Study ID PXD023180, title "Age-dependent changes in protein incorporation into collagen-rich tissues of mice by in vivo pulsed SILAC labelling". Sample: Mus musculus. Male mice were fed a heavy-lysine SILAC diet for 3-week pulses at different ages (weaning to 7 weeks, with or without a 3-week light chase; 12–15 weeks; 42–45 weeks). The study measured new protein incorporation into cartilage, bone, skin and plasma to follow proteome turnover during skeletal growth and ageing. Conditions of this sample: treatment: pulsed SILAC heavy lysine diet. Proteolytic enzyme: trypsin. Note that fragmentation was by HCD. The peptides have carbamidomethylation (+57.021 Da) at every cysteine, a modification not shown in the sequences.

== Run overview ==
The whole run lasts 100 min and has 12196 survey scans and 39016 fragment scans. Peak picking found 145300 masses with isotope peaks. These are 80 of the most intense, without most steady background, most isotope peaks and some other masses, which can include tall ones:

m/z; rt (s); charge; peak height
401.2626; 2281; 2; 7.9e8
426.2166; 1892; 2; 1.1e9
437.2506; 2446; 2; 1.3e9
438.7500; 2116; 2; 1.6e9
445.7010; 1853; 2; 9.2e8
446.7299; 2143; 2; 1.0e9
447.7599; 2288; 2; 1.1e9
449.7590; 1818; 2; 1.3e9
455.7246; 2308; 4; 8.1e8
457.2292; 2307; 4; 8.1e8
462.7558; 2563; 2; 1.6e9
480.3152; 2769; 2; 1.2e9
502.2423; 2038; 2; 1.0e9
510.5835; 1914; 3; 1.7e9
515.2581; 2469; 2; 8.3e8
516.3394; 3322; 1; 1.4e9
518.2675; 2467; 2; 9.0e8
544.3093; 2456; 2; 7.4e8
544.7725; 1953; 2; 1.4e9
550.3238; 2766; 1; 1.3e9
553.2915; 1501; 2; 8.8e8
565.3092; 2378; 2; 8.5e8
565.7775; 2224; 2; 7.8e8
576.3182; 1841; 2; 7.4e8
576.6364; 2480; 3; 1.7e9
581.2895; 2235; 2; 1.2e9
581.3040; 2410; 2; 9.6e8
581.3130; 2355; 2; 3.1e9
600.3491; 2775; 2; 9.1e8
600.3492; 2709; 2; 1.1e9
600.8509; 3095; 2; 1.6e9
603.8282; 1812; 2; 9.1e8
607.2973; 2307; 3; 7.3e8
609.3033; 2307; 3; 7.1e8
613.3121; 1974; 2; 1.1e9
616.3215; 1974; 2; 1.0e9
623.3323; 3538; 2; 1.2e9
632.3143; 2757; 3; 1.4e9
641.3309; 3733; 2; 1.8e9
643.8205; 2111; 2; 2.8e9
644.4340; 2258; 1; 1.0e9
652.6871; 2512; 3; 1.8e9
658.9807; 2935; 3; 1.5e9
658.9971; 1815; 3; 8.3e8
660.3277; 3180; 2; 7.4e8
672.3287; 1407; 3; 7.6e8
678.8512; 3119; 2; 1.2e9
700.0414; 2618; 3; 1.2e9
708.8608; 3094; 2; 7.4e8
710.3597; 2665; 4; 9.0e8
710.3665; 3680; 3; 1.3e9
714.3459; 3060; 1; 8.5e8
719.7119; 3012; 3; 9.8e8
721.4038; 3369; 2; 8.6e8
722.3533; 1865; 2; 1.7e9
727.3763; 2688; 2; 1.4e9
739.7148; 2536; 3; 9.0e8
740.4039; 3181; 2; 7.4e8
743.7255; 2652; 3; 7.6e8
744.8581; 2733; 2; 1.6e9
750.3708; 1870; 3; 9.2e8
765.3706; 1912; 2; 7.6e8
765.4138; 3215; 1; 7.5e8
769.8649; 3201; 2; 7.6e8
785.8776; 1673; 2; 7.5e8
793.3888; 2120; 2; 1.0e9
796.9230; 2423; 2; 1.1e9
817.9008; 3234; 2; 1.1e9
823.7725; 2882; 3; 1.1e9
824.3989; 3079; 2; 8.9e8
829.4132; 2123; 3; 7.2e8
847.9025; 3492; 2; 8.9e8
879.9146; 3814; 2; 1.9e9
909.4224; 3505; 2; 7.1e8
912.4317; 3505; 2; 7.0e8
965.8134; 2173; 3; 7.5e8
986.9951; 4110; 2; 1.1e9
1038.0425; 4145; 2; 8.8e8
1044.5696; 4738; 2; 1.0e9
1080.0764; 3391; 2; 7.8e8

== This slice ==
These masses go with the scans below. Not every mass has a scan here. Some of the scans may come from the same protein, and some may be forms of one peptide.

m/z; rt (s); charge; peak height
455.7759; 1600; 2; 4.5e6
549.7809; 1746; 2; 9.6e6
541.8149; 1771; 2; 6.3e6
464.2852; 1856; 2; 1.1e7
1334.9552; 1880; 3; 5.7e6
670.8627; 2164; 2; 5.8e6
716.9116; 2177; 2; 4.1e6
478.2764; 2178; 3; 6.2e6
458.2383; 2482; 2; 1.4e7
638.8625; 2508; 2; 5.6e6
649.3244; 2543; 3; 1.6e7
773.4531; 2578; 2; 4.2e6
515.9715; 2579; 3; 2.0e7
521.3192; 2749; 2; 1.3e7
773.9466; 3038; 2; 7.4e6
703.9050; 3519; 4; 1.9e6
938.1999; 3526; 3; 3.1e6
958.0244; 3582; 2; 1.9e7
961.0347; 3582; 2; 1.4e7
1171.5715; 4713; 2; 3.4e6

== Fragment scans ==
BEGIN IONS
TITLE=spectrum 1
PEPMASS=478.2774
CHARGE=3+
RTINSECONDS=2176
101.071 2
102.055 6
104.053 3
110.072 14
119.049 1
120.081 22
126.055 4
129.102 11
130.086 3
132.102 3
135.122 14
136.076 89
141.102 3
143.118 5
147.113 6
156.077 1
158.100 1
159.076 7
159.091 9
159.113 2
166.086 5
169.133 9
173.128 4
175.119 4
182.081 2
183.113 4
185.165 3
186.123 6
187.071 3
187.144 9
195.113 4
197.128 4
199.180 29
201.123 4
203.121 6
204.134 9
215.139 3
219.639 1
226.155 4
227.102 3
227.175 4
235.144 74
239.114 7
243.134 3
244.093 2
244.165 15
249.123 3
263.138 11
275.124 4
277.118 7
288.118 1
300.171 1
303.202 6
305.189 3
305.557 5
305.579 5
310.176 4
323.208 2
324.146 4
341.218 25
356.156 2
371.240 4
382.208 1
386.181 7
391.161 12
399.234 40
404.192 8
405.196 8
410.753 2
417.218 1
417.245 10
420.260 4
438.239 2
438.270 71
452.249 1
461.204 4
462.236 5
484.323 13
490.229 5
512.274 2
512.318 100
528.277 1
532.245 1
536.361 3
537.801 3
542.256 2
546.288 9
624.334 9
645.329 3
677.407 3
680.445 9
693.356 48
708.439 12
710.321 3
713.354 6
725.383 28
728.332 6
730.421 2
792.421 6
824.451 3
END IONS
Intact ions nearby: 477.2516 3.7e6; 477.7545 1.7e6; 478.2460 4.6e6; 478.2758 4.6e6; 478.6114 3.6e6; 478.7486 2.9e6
Leading candidate: RLEIPVTGEPPPK
P(correct): 99%
Next best: none found
Identified fragments:
512.318	b4
438.270	y4
399.234	b3
725.383	y7
341.218	y3
244.165	y2
484.323	a4
708.439	b6
129.102	y1-H2O
624.334	y6
680.445	a6
102.055	imm. E
147.113	y1
226.155	y2-H2O
371.240	a3
420.260	y4-H2O
537.801	b10-H2O^2
824.451	y8
305.189	b5^2
130.086	y1-NH3
323.208	y3-H2O
219.639	y4^2
382.208	b3-NH3
452.249	y9-H2O^2
288.118	int TGE

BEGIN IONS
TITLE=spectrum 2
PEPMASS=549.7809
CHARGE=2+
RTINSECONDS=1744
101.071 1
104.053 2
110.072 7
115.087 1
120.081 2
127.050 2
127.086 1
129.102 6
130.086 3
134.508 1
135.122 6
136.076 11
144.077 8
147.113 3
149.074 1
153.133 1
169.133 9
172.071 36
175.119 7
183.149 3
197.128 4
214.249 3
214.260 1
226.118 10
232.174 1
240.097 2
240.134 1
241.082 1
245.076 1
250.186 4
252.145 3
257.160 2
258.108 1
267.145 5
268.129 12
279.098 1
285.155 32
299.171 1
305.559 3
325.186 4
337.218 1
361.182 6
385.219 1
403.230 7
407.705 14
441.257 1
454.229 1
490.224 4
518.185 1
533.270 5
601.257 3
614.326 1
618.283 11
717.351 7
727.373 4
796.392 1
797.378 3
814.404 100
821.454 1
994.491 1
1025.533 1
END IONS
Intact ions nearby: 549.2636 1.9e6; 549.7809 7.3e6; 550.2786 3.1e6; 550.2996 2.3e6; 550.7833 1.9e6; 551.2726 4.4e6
Leading candidate: NGLPVQEGER
P(correct): 99%
Next best: none found
Identified fragments:
814.404	y7
172.071	b2
285.155	b3
407.705	y7^2
268.129	b3-NH3
618.283	y5
169.133	int PV-CO
144.077	a2
175.119	y1
717.351	y6
361.182	y3
267.145	b3-H2O
197.128	int PV
490.224	y4
325.186	int PVQ
797.378	y7-NH3
601.257	y5-NH3
257.160	a3
240.097	int QE-H2O
101.071	imm. Q
454.229	int PVQE
258.108	int QE
796.392	y7-H2O

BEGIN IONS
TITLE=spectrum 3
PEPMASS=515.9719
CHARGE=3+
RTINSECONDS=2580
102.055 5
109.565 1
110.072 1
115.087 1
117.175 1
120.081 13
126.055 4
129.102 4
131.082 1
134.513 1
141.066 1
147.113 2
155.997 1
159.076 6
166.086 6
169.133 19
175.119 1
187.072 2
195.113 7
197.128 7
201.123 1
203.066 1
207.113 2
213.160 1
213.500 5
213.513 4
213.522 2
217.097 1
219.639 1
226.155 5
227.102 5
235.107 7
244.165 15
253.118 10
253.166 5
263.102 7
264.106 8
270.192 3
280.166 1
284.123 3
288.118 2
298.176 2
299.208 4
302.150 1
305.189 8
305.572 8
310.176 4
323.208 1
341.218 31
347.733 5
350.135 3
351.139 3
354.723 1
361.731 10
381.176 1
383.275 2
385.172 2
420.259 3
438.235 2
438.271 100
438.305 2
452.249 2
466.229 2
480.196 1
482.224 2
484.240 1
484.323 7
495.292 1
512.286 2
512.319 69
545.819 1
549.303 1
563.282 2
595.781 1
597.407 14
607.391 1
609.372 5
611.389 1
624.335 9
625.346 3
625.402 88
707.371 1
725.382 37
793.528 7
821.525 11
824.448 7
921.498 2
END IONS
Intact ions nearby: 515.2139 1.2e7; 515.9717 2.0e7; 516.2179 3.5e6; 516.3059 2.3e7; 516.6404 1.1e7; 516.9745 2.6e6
Against scan 1, this peptide measures about 113.08 Da heavier. Shared peaks include that scan's y1, y2, y3, y4, y4^2, y6, y7 and y8. Moved by the same mass, divided by the ion's charge: scan 1's b3 to 512.319 (b4 here), b4 to 625.402 (b5 here), b5^2 to 361.731 (b6^2 here), b6 to 821.525 (b7 here).
Leading candidate: LRLEIPVTGEPPPK
P(correct): 99%
Next best: none found
Identified fragments:
438.271	y4
625.402	b5
512.319	b4
725.382	y7
341.218	y3
169.133	int PV-CO
244.165	y2
597.407	a5
821.525	b7
361.731	b6^2
624.335	y6
197.128	int PV
793.528	a7
824.448	y8
484.323	a4
195.113	int PP
159.076	int TG
227.102	int EP
102.055	imm. E
253.166	b2-NH3
226.155	y2-H2O
129.102	y1-H2O
270.192	b2
420.259	y4-H2O
284.123	int GEP
298.176	int PVT
187.072	int GE
452.249	y9-H2O^2
147.113	y1
921.498	y9
383.275	b3
385.172	int TGEP
288.118	int TGE
549.303	y5-H2O
201.123	int VT
545.819	b10-H2O^2
280.166	int PVT-H2O
607.391	b5-H2O
484.240	int PVTGE
381.176	int GEPP
131.082	int TG-CO
323.208	y3-H2O
219.639	y4^2
495.292	b4-NH3
141.066	int TG-H2O
707.371	y7-H2O

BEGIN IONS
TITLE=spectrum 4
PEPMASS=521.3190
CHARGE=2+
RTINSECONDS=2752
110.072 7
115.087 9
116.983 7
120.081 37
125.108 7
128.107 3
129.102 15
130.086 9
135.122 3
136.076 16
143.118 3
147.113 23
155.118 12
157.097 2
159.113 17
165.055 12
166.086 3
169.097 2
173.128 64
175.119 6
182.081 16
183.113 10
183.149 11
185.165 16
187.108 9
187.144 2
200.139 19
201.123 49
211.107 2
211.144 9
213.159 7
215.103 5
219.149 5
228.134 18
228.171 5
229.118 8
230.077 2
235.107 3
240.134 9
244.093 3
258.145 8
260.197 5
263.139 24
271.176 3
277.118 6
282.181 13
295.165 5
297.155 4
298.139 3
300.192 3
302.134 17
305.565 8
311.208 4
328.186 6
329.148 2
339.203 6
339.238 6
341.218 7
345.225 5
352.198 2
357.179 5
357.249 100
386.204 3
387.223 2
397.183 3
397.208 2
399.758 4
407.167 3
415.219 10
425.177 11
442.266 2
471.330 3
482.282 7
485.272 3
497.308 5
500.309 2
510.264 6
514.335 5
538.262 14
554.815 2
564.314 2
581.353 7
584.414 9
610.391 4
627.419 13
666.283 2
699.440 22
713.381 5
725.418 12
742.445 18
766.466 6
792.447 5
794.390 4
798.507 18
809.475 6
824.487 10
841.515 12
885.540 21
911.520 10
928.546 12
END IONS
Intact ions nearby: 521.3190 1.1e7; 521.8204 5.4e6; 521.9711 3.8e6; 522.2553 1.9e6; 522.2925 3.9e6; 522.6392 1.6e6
Leading candidate: LSVDLR[+0.9840]PLK
P(correct): 90%
Next best: none found
Identified fragments:
357.249	y3
173.128	a2
201.123	b2
147.113	y1
742.445	y6
302.134	int SVD
129.102	y1-H2O
282.181	b3-H2O
627.419	y5
928.546	y8
725.418	y6-NH3
841.515	y7
415.219	b4
824.487	y7-NH3
911.520	y8-NH3
183.113	b2-H2O
130.086	y1-NH3
339.238	y3-H2O
328.186	int VDL
260.197	y2
497.308	y4-NH3
514.335	y4
610.391	y5-NH3
485.272	int VDLR[+0.9840]
386.204	int DLR[+0.9840]
300.192	b3
397.208	b4-H2O
387.223	a4

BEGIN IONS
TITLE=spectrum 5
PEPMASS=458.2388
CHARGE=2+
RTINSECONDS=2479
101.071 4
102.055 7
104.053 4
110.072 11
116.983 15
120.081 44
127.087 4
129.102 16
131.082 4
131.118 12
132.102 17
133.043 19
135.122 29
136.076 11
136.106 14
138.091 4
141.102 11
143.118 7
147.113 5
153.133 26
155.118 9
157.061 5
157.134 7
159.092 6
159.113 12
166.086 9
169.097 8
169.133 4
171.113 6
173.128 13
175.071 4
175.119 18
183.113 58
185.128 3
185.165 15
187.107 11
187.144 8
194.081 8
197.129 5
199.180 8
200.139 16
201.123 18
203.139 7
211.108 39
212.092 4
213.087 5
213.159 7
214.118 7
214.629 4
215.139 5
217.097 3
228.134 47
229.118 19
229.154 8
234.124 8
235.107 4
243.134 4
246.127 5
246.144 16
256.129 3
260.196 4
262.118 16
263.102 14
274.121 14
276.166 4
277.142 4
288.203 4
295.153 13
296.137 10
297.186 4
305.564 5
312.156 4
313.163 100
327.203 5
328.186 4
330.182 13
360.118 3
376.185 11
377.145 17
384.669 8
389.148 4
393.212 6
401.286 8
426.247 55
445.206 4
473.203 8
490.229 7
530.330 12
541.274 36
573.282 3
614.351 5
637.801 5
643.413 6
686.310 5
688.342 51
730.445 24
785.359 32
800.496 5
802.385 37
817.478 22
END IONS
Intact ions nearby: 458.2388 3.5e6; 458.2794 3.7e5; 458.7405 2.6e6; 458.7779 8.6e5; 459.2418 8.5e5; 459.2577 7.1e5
Leading candidate: LNFDLCK[+6.0201]
P(correct): 99%
Next best: none found
Identified fragments:
313.163	y2
426.247	y3
688.342	y5
228.134	b2
120.081	imm. F
211.108	b2-NH3
802.385	y6
541.274	y4
785.359	y6-NH3
135.122	y1-H2O
153.133	y1
133.043	imm. C(cam)
229.118	int DL
201.123	int DL-CO
377.145	int NFD
200.139	a2
262.118	int NF
136.106	y1-NH3
263.102	int FD
274.121	int LC
295.153	y2-H2O
376.185	int FDL
296.137	y2-NH3
473.203	b4-NH3
234.124	int NF-CO
490.229	b4
246.127	int LC-CO
389.148	int DLC
235.107	int FD-CO

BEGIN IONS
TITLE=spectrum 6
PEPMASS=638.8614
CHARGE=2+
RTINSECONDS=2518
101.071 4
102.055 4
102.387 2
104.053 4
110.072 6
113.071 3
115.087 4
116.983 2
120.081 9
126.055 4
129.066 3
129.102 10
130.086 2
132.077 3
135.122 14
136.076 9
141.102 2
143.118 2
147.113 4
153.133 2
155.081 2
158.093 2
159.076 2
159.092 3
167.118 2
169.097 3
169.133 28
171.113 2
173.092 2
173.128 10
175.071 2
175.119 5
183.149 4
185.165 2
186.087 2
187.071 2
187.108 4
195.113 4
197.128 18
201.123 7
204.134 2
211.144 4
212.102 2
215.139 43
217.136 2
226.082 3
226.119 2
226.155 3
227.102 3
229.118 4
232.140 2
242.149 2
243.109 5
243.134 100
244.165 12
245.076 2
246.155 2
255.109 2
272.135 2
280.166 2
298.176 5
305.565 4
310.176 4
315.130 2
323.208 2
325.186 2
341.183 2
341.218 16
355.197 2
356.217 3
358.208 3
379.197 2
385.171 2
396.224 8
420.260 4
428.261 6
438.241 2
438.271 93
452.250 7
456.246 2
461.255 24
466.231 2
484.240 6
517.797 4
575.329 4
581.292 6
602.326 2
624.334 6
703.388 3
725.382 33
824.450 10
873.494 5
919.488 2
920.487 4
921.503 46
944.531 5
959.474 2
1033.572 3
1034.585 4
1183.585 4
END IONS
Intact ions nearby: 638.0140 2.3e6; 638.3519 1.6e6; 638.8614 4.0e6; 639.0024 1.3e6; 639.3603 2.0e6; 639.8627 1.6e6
Compared with scan 1, the neutral mass is about 156.10 Da lighter. The peaks in common include scan 1's y1, y2, y3, y4, y6, y7 and y8. Shifted by that mass: scan 1's b3 to 243.134 (b2 here), b4 to 356.217 (b3 here).
Leading candidate: LEIPVTGEPPPK
P(correct): 99%
Next best: none found
Identified fragments:
243.134	b2
438.271	y4
921.503	y9
215.139	a2
725.382	y7
169.133	int PV-CO
461.255	y9^2
197.128	int PV
341.218	y3
244.165	y2
173.128	int VT-CO
824.450	y8
129.102	y1-H2O
452.250	y9-H2O^2
201.123	int VT
624.334	y6
581.292	int PVTGEP
484.240	int PVTGE
298.176	int PVT
211.144	int IP
147.113	y1
102.055	imm. E
420.260	y4-H2O
195.113	int PP
1034.585	y10
183.149	int IP-CO
517.797	y10^2
356.217	b3
226.155	y2-H2O
227.102	int EP
187.071	int GE
159.076	int TG
323.208	y3-H2O
280.166	int PVT-H2O
130.086	y1-NH3
385.171	int TGEP
167.118	int PP-CO
355.197	int PVTG

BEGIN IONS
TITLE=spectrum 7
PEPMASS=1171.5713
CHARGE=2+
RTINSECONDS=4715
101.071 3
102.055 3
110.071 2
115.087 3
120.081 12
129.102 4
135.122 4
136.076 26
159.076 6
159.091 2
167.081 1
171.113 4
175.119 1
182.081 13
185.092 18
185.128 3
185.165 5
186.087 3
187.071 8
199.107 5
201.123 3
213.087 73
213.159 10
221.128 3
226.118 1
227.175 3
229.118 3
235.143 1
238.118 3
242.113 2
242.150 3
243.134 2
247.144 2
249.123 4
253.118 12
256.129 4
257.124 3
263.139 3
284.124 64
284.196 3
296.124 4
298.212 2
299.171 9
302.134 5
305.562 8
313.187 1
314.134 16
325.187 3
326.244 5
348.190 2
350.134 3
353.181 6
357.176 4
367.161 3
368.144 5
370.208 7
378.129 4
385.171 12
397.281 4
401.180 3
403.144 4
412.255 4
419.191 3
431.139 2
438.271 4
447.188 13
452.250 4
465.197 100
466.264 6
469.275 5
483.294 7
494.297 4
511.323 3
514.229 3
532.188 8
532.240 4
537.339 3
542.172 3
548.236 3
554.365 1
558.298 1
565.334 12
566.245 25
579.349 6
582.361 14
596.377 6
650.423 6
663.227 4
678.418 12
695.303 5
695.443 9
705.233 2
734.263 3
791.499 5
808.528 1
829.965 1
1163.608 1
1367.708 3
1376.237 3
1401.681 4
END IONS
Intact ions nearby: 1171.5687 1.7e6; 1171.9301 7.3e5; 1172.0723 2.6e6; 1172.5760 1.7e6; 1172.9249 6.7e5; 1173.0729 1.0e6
Leading candidate: LVIANALIEDEGEYVFTPDAY
P(correct): 99%
Next best: none found
Identified fragments:
465.197	y4
213.087	int PD
284.124	int PDA
136.076	imm. Y
566.245	y5
185.092	int PD-CO
314.134	int TPD
582.361	b6
182.081	y1
447.188	y4-H2O
565.334	b6-NH3
678.418	b7-NH3
385.171	int TPDA
120.081	imm. F
253.118	y2
213.159	b2
695.443	b7
299.171	int IAN
187.071	int EG
370.208	int IANA
159.076	int EG-CO
368.144	y3
199.107	int TP
185.165	a2
695.303	y6-H2O
326.244	b3
791.499	b8-NH3
171.113	int TP-CO
397.281	b4
412.255	int NALI
296.124	int TPD-H2O
249.123	int FT
494.297	b5-NH3
227.175	int LI
1367.708	b13
221.128	int FT-CO
257.124	int ANA
284.196	int VIA
511.323	b5
263.139	int YV
186.087	int AN
185.128	int IA
350.134	y3-H2O
102.055	imm. E
548.236	y5-H2O
243.134	int IE
247.144	int VF
298.212	int ALI
431.139	int EDEG
348.190	int VFT
554.365	a6
235.143	int YV-CO
808.528	b8

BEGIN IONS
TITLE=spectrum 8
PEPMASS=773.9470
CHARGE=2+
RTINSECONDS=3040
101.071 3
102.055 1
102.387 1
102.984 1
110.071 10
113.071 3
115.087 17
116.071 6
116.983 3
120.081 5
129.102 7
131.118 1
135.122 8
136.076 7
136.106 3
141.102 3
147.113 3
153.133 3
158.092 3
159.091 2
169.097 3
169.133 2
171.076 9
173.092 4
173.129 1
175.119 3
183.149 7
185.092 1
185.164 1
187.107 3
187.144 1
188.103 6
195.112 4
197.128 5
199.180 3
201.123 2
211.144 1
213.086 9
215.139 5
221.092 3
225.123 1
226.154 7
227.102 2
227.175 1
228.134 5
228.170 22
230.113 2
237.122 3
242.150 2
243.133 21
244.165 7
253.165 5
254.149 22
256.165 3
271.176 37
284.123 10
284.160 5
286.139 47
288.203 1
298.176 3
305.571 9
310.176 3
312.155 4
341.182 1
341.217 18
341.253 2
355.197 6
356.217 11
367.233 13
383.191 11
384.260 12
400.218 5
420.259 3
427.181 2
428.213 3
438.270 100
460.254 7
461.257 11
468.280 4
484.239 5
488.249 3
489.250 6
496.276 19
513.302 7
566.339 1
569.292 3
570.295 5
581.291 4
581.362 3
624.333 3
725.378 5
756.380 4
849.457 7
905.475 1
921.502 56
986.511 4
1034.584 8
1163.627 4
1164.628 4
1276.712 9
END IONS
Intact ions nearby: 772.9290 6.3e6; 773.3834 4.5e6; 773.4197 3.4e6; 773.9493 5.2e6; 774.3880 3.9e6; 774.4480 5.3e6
Against scan 3, this peptide measures about 0.99 Da heavier. The peaks in common include scan 3's y1, y2, y3, y4, y6, y7 and y9. Shifted by that mass: scan 3's b2 to 271.176, b3 to 384.260, b4 to 513.302.
Leading candidate: LR[+0.9840]LEIPVTGEPPPK
P(correct): 90%
Next best: none found
Identified fragments:
438.270	y4
921.502	y9
271.176	b2
254.149	b2-NH3
243.133	int LE
496.276	b4-NH3
341.217	y3
367.233	b3-NH3
384.260	b3
461.257	y9^2
356.217	int LEI
284.123	int GEP
1276.712	y12
1034.584	y10
513.302	b4
226.154	y2-H2O
129.102	y1-H2O
244.165	y2
183.149	int IP-CO
355.197	int PVTG
484.239	int PVTGE
253.165	b2-H2O
215.139	int LE-CO
400.218	int R[+0.9840]LE
725.378	y7
197.128	int PV
1164.628	y11 13C
581.291	int PVTGEP
1163.627	y11
195.112	int PP
420.259	y4-H2O
147.113	y1
624.333	y6
298.176	int PVT
201.123	int VT
169.133	int PV-CO
227.102	int EP
225.123	int LE-H2O
102.055	imm. E
173.129	int VT-CO
211.144	int IP

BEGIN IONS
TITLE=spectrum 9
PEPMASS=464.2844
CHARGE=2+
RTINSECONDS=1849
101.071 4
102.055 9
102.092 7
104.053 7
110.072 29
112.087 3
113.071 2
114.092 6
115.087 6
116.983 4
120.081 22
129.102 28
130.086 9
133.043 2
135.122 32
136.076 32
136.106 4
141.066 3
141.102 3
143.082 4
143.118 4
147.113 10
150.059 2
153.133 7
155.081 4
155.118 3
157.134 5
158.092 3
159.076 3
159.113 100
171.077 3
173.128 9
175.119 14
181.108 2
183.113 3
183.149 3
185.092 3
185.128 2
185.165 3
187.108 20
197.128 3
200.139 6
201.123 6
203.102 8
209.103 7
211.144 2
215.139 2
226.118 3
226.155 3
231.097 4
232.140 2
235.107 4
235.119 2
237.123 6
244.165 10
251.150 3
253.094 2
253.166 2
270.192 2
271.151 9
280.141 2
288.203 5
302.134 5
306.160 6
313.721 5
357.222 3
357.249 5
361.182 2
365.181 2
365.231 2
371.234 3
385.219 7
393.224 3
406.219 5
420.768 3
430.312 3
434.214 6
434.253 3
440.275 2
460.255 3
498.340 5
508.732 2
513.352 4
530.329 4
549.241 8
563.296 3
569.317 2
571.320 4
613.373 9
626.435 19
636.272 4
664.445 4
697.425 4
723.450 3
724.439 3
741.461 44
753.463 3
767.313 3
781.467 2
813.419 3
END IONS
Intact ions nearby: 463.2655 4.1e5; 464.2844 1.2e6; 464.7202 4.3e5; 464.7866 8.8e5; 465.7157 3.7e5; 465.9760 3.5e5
Compared with scan 4, this peptide measures about 114.07 Da lighter. Shared peaks include scan 4's y1 and y3. Moved by the same mass: that scan's y5 to 513.352 (y4 here).
Leading candidate: SVDLRPLK
P(correct): 99%
Next best: none found
Identified fragments:
159.113	a2
741.461	y6
129.102	y1-H2O
187.108	b2
626.435	y5
147.113	y1
130.086	y1-NH3
385.219	int DLR
302.134	b3
357.249	y3
313.721	y5^2
513.352	y4
571.320	b5
420.768	y7^2
112.087	imm. R-NH3
724.439	y6-NH3
371.234	y6^2
723.450	y6-H2O

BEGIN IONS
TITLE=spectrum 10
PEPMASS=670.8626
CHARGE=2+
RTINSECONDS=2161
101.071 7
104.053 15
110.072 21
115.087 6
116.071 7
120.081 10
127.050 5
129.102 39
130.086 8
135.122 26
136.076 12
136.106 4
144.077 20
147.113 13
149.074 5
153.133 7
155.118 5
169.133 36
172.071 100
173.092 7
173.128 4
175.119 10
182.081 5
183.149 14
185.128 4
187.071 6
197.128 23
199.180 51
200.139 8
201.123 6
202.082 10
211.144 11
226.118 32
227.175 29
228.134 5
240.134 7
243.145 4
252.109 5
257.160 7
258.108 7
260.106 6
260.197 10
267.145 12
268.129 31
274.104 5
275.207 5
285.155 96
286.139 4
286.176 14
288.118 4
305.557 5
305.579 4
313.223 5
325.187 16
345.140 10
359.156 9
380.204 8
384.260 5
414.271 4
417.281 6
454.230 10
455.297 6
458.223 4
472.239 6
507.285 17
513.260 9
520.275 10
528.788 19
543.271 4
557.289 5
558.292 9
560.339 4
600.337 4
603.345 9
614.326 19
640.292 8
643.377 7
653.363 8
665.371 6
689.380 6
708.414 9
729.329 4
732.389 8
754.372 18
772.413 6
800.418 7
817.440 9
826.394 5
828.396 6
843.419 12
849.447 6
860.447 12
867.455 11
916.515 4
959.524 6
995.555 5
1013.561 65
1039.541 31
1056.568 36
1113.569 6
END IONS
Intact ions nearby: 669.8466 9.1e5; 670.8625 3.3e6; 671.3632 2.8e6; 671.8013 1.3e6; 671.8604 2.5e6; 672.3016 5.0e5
Compared with scan 2, this peptide measures about 242.16 Da heavier. Recurring here: scan 2's b2 and b3. Moved by the same mass: that scan's y1 to 417.281 (y3 here), y3 to 603.345 (y5 here), y4 to 732.389 (y6 here), y5 to 860.447 (y7 here), y7 to 1056.568 (y9 here).
Leading candidate: NGLPVQEGER[+0.9840]LK
P(correct): 90%
Next best: none found
Identified fragments:
172.071	b2
285.155	b3
129.102	y1-H2O
1056.568	y9
268.129	b3-NH3
1039.541	y9-NH3
144.077	a2
528.788	y9^2
325.187	int PVQ
147.113	y1
843.419	y7-NH3
860.447	y7
267.145	b3-H2O
454.230	int PVQE
260.197	y2
520.275	y9-NH3^2
603.345	y5
130.086	y1-NH3
640.292	int PVQEGE
732.389	y6
101.071	imm. Q
257.160	a3
417.281	y3

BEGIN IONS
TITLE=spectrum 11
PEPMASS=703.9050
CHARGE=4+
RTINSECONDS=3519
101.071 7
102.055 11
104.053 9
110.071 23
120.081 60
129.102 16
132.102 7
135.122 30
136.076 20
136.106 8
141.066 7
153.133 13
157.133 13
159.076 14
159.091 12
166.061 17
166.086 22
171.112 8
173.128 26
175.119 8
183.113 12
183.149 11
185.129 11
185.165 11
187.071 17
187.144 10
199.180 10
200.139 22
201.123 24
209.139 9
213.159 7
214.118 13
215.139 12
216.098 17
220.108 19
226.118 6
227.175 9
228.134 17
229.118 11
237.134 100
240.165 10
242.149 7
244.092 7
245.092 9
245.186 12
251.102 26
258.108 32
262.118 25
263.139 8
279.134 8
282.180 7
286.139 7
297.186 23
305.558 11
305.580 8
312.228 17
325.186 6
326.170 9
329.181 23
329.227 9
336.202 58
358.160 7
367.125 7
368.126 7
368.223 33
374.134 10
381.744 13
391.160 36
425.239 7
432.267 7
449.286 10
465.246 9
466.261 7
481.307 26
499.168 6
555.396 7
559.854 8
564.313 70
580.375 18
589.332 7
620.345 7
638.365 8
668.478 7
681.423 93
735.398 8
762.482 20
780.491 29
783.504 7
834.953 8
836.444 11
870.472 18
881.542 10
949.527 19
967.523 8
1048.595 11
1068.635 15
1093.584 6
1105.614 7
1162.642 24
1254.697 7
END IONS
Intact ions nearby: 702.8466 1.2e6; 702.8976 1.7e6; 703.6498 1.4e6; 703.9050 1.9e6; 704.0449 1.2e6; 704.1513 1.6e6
Leading candidate: VHVIDPPK[+6.0201]IILDGLDADNTVTVIAGSK[+6.0201]
P(correct): 99%
Next best: none found
Identified fragments:
237.134	b2
681.423	y7
564.313	b5
336.202	b3
368.223	y4
135.122	y1-H2O
780.491	y8
481.307	y5
297.186	y3
329.181	int IAGS
110.071	imm. H
762.482	y8-H2O
580.375	y6
216.098	int AGS
153.133	y1
381.744	y8-H2O^2
240.165	y2
881.542	y9
449.286	b4
209.139	a2
329.227	int PPK[+6.0201]
465.246	int HVID
326.170	int IDP
136.106	y1-NH3
559.854	b10^2
555.396	int PPK[+6.0201]II
286.139	int LDG
432.267	y9-H2O^2
242.149	int IAG
425.239	int VIDP
282.180	y6-NH3^2
668.478	int PPK[+6.0201]IIL
1093.584	y11-NH3

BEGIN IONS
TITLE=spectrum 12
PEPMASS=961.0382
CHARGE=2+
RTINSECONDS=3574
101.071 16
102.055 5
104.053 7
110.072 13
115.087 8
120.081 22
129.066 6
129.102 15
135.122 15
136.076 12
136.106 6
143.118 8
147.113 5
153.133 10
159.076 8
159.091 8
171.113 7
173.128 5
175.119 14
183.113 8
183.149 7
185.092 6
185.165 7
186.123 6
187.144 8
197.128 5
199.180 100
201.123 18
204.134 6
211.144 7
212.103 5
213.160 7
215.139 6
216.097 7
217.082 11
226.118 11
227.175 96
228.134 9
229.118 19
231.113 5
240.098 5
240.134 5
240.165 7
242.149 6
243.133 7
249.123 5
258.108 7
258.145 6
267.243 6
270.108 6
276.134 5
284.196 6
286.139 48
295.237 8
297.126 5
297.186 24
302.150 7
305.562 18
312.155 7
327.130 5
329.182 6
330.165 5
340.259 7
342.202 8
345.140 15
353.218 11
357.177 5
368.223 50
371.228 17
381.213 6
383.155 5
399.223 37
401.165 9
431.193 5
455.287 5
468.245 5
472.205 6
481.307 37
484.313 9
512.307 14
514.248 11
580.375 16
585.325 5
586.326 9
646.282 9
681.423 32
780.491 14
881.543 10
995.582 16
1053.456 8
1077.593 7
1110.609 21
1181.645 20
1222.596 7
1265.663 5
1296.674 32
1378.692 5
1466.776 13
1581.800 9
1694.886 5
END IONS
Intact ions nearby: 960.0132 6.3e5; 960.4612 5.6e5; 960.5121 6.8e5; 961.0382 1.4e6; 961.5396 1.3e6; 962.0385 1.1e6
Relative to scan 11, the neutral mass is about 891.53 Da lighter. Shared peaks include scan 11's y2, y3, y4, y5, y6, y7, y8 and y9.
Leading candidate: IILDGLDADNTVTVIAGSK[+6.0201]
P(correct): 90%
Next best: none found
Identified fragments:
199.180	a2
227.175	b2
368.223	y4
286.139	int LDG
481.307	y5
399.223	int ILDG
1296.674	y13
681.423	y7
297.186	y3
1110.609	y11
1181.645	y12
229.118	int LD
201.123	int TV
101.071	int AG-CO
580.375	y6
995.582	y10
135.122	y1-H2O
780.491	y8
512.307	b5
1466.776	y15
153.133	y1
881.543	y9
484.313	a5
1581.800	y16
401.165	int DGLD
183.113	int TV-H2O
342.202	int ILD
143.118	int GL-CO
171.113	int GL
213.160	int VI
240.165	y2
340.259	b3
216.097	int NT
185.165	int VI-CO
242.149	int IAG
136.106	y1-NH3
329.182	int IAGS
129.066	int AG
284.196	int VIA
357.177	int GLDA
173.128	int TV-CO
455.287	b4
1694.886	y17

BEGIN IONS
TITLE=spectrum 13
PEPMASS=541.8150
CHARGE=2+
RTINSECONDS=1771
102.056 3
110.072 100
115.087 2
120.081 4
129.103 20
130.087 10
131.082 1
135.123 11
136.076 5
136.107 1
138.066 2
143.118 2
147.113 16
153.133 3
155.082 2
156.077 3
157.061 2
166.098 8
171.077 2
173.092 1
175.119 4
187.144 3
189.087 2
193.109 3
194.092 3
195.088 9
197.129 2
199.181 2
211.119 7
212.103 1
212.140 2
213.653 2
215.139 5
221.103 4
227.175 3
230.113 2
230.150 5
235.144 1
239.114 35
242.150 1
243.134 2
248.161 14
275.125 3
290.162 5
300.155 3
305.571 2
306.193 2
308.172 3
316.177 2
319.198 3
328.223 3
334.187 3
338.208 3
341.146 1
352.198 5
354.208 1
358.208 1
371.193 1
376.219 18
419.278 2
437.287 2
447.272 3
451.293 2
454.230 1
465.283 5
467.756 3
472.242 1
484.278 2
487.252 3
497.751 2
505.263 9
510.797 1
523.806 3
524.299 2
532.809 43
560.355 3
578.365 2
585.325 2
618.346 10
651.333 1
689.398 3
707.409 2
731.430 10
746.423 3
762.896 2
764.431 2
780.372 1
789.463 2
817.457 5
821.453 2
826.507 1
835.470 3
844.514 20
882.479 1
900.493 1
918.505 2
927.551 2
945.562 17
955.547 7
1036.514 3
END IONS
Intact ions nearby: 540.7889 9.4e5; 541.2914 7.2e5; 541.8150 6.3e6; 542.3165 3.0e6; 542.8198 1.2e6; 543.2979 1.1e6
Leading candidate: HTLIIEGATK
P(correct): 99%
Next best: none found
Identified fragments:
110.072	imm. H
532.809	p-H2O^2
239.114	b2
129.103	y1-H2O
844.514	y8
376.219	y4
945.562	y9
147.113	y1
248.161	y2
618.346	y6
731.430	y7
130.087	y1-NH3
505.263	y5
211.119	a2
465.283	b4
230.150	y2-H2O
215.139	int TL
352.198	b3
817.457	b8-H2O
221.103	b2-H2O
487.252	y5-H2O
835.470	b8
328.223	int TLI
319.198	y3
102.056	imm. E
187.144	int TL-CO
447.272	b4-H2O
689.398	b6-H2O
560.355	b5-H2O
334.187	b3-H2O
300.155	int IEG
227.175	int LI
746.423	b7-H2O
578.365	b5
918.505	b9-H2O
764.431	b7
243.134	int IE
230.113	int GAT
155.082	int AT-H2O
927.551	y9-H2O
437.287	a4
707.409	b6
199.181	int LI-CO
197.129	int TL-H2O
173.092	int AT
358.208	y4-H2O
371.193	int IEGA
826.507	y8-H2O
212.103	int GAT-H2O
354.208	b6^2

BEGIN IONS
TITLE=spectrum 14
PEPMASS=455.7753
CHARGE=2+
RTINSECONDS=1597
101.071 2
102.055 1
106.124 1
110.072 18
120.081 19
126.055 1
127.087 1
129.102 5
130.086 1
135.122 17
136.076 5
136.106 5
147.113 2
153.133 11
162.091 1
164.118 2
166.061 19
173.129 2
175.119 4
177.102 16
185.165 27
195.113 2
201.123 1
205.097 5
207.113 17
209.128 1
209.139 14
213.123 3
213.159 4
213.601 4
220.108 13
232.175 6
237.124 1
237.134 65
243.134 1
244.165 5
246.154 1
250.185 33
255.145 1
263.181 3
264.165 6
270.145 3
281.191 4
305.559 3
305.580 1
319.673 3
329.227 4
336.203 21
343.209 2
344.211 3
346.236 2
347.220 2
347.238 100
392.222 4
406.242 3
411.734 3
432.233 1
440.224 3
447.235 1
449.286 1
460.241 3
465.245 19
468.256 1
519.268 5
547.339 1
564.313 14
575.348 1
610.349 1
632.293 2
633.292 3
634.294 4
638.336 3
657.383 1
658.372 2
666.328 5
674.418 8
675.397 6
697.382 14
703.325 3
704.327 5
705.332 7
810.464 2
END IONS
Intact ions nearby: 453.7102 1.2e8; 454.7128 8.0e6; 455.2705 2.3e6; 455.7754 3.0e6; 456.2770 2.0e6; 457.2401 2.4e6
Compared with scan 11, this peptide measures about 1902.05 Da lighter. Recurring here: that scan's b2, b3, b4, b5 and y1.
Leading candidate: VHVIDPPK[+6.0201]
P(correct): 99%
Next best: none found
Identified fragments:
347.238	y3
237.134	b2
250.185	y2
185.165	int VI-CO
336.203	b3
465.245	int HVID
110.072	imm. H
135.122	y1-H2O
209.139	a2
564.313	b5
153.133	y1
674.418	y6
232.175	y2-H2O
136.106	y1-NH3
213.159	int VI
329.227	y3-H2O
406.242	y7^2
195.113	int PP
575.348	y5
449.286	b4

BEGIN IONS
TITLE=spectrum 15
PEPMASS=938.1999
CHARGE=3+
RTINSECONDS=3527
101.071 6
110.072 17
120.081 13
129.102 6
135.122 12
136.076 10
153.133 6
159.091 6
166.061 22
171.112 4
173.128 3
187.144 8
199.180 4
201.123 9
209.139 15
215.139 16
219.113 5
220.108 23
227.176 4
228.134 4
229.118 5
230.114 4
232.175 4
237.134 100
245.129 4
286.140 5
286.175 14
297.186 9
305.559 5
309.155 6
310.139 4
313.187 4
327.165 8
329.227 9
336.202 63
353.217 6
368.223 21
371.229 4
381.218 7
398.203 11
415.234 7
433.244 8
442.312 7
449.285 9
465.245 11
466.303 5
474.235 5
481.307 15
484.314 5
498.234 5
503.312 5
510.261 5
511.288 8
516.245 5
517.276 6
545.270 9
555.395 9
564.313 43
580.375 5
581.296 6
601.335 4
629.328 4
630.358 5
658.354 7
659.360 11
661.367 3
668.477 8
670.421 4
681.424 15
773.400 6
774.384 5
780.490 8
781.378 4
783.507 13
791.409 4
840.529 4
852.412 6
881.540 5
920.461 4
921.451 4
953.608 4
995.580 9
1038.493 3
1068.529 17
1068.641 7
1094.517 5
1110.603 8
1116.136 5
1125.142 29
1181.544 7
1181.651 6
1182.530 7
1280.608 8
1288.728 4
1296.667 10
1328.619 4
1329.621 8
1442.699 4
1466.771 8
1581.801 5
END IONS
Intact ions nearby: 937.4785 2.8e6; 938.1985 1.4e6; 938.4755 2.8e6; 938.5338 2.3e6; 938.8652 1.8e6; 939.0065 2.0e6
The same neutral mass as scan 11, at another charge and at about the same time. Recurring here: scan 11's y1, y3, y4, y5, y6, y7, y8 and y9.
Leading candidate: VHVIDPPK[+6.0201]IILDGLDADNTVTVIAGSK[+6.0201]
P(correct): 99%
Next best: none found
Identified fragments:
237.134	b2
336.202	b3
564.313	b5
1125.142	y22^2
368.223	y4
110.072	imm. H
209.139	a2
681.424	y7
481.307	y5
135.122	y1-H2O
465.245	int HVID
1296.667	y13
297.186	y3
995.580	y10
329.227	int PPK[+6.0201]
449.285	b4
201.123	int TV
555.395	int PPK[+6.0201]II
780.490	y8
668.477	int PPK[+6.0201]IIL
1110.603	y11
1466.771	y15
442.312	int PPK[+6.0201]I
1181.651	y12
153.133	y1
1581.801	y16
229.118	int ID
881.540	y9
503.312	b9^2
286.140	int LDG
580.375	y6
1116.136	y22-H2O^2
1288.728	y25^2
791.409	y16^2
310.139	int DPP
199.180	int II-CO
232.175	int PK[+6.0201]
171.112	int GL
227.176	int II
661.367	b6
173.128	int TV-CO

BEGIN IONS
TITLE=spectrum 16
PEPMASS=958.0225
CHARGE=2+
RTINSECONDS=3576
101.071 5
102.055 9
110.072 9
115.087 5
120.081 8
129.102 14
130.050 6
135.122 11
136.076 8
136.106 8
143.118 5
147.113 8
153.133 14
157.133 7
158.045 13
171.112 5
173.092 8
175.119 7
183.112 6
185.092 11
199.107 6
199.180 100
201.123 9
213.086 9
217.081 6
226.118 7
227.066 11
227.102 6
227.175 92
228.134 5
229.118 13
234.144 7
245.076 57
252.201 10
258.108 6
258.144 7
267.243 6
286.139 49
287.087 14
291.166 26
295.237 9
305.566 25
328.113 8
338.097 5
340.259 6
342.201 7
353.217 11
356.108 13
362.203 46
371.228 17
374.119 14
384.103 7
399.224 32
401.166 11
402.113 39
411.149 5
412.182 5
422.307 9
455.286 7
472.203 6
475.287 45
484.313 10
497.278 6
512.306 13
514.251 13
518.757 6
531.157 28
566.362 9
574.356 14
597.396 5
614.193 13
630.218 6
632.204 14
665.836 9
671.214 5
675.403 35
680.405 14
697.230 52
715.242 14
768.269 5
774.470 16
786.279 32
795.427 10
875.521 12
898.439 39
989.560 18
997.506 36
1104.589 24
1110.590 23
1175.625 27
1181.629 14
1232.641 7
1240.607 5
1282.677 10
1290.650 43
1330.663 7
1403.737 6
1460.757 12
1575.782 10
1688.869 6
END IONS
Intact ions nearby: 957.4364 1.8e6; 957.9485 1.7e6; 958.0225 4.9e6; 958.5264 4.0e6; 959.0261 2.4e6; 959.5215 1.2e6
Against scan 12, the neutral mass is about 6.03 Da lighter. The peaks in common include that scan's b2, b3, b4 and b5. Shifted by that mass: scan 12's y5 to 475.287, y6 to 574.356, y7 to 675.403, y8 to 774.470, y9 to 875.521.
Leading candidate: IILDGLDADNTVTVIAGSK
P(correct): 99%
Next best: none found
Identified fragments:
199.180	a2
227.175	b2
286.139	int LDG
362.203	y4
475.287	y5
1290.650	y13
675.403	y7
399.224	int ILDG
1175.625	y12
291.166	y3
1104.589	y11
989.560	y10
774.470	y8
129.102	y1-H2O
574.356	y6
512.306	b5
1460.757	y15
875.521	y9
401.166	int DGLD
484.313	a5
1575.782	y16
147.113	y1
342.201	int ILD
455.286	b4
234.144	y2
1403.737	y14
1688.869	y17
340.259	b3

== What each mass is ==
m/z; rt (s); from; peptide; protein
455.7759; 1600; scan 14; VHVIDPPK[+6.0201]; Mybpc1
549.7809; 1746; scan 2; NGLPVQEGER; Mybpc1
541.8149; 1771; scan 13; HTLIIEGATK; Mybpc1
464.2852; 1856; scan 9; SVDLRPLK; Mybpc1
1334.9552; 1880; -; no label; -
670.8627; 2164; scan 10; NGLPVQEGER[+0.9840]LK; Mybpc1
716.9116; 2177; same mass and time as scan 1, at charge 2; RLEIPVTGEPPPK; Mybpc1
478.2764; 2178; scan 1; RLEIPVTGEPPPK; Mybpc1
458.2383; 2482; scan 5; LNFDLCK[+6.0201]; Mybpc1
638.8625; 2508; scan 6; LEIPVTGEPPPK; Mybpc1
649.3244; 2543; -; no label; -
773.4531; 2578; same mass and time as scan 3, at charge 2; LRLEIPVTGEPPPK; Mybpc1
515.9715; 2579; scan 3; LRLEIPVTGEPPPK; Mybpc1
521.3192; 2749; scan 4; LSVDLR[+0.9840]PLK; Mybpc1
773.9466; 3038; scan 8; LR[+0.9840]LEIPVTGEPPPK; Mybpc1
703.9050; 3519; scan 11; VHVIDPPK[+6.0201]IILDGLDADNTVTVIAGSK[+6.0201]; Mybpc1
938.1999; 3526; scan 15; VHVIDPPK[+6.0201]IILDGLDADNTVTVIAGSK[+6.0201]; Mybpc1
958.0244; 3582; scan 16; IILDGLDADNTVTVIAGSK; Mybpc1
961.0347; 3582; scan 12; IILDGLDADNTVTVIAGSK[+6.0201]; Mybpc1
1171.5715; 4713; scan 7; LVIANALIEDEGEYVFTPDAY; Mybpc1

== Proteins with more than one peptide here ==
- Scans 1, 2, 3, 4, 5, 6, 7, 8, 9, 10, 11, 12, 13, 14, 15 and 16: 13 peptides of Myosin-binding protein C, slow-type (Mybpc1, A0A571BEN1). These scans cover residues 385-394, 413-421, 454-465, 475-495, 503-543 and 656-662 of its 1139 residues.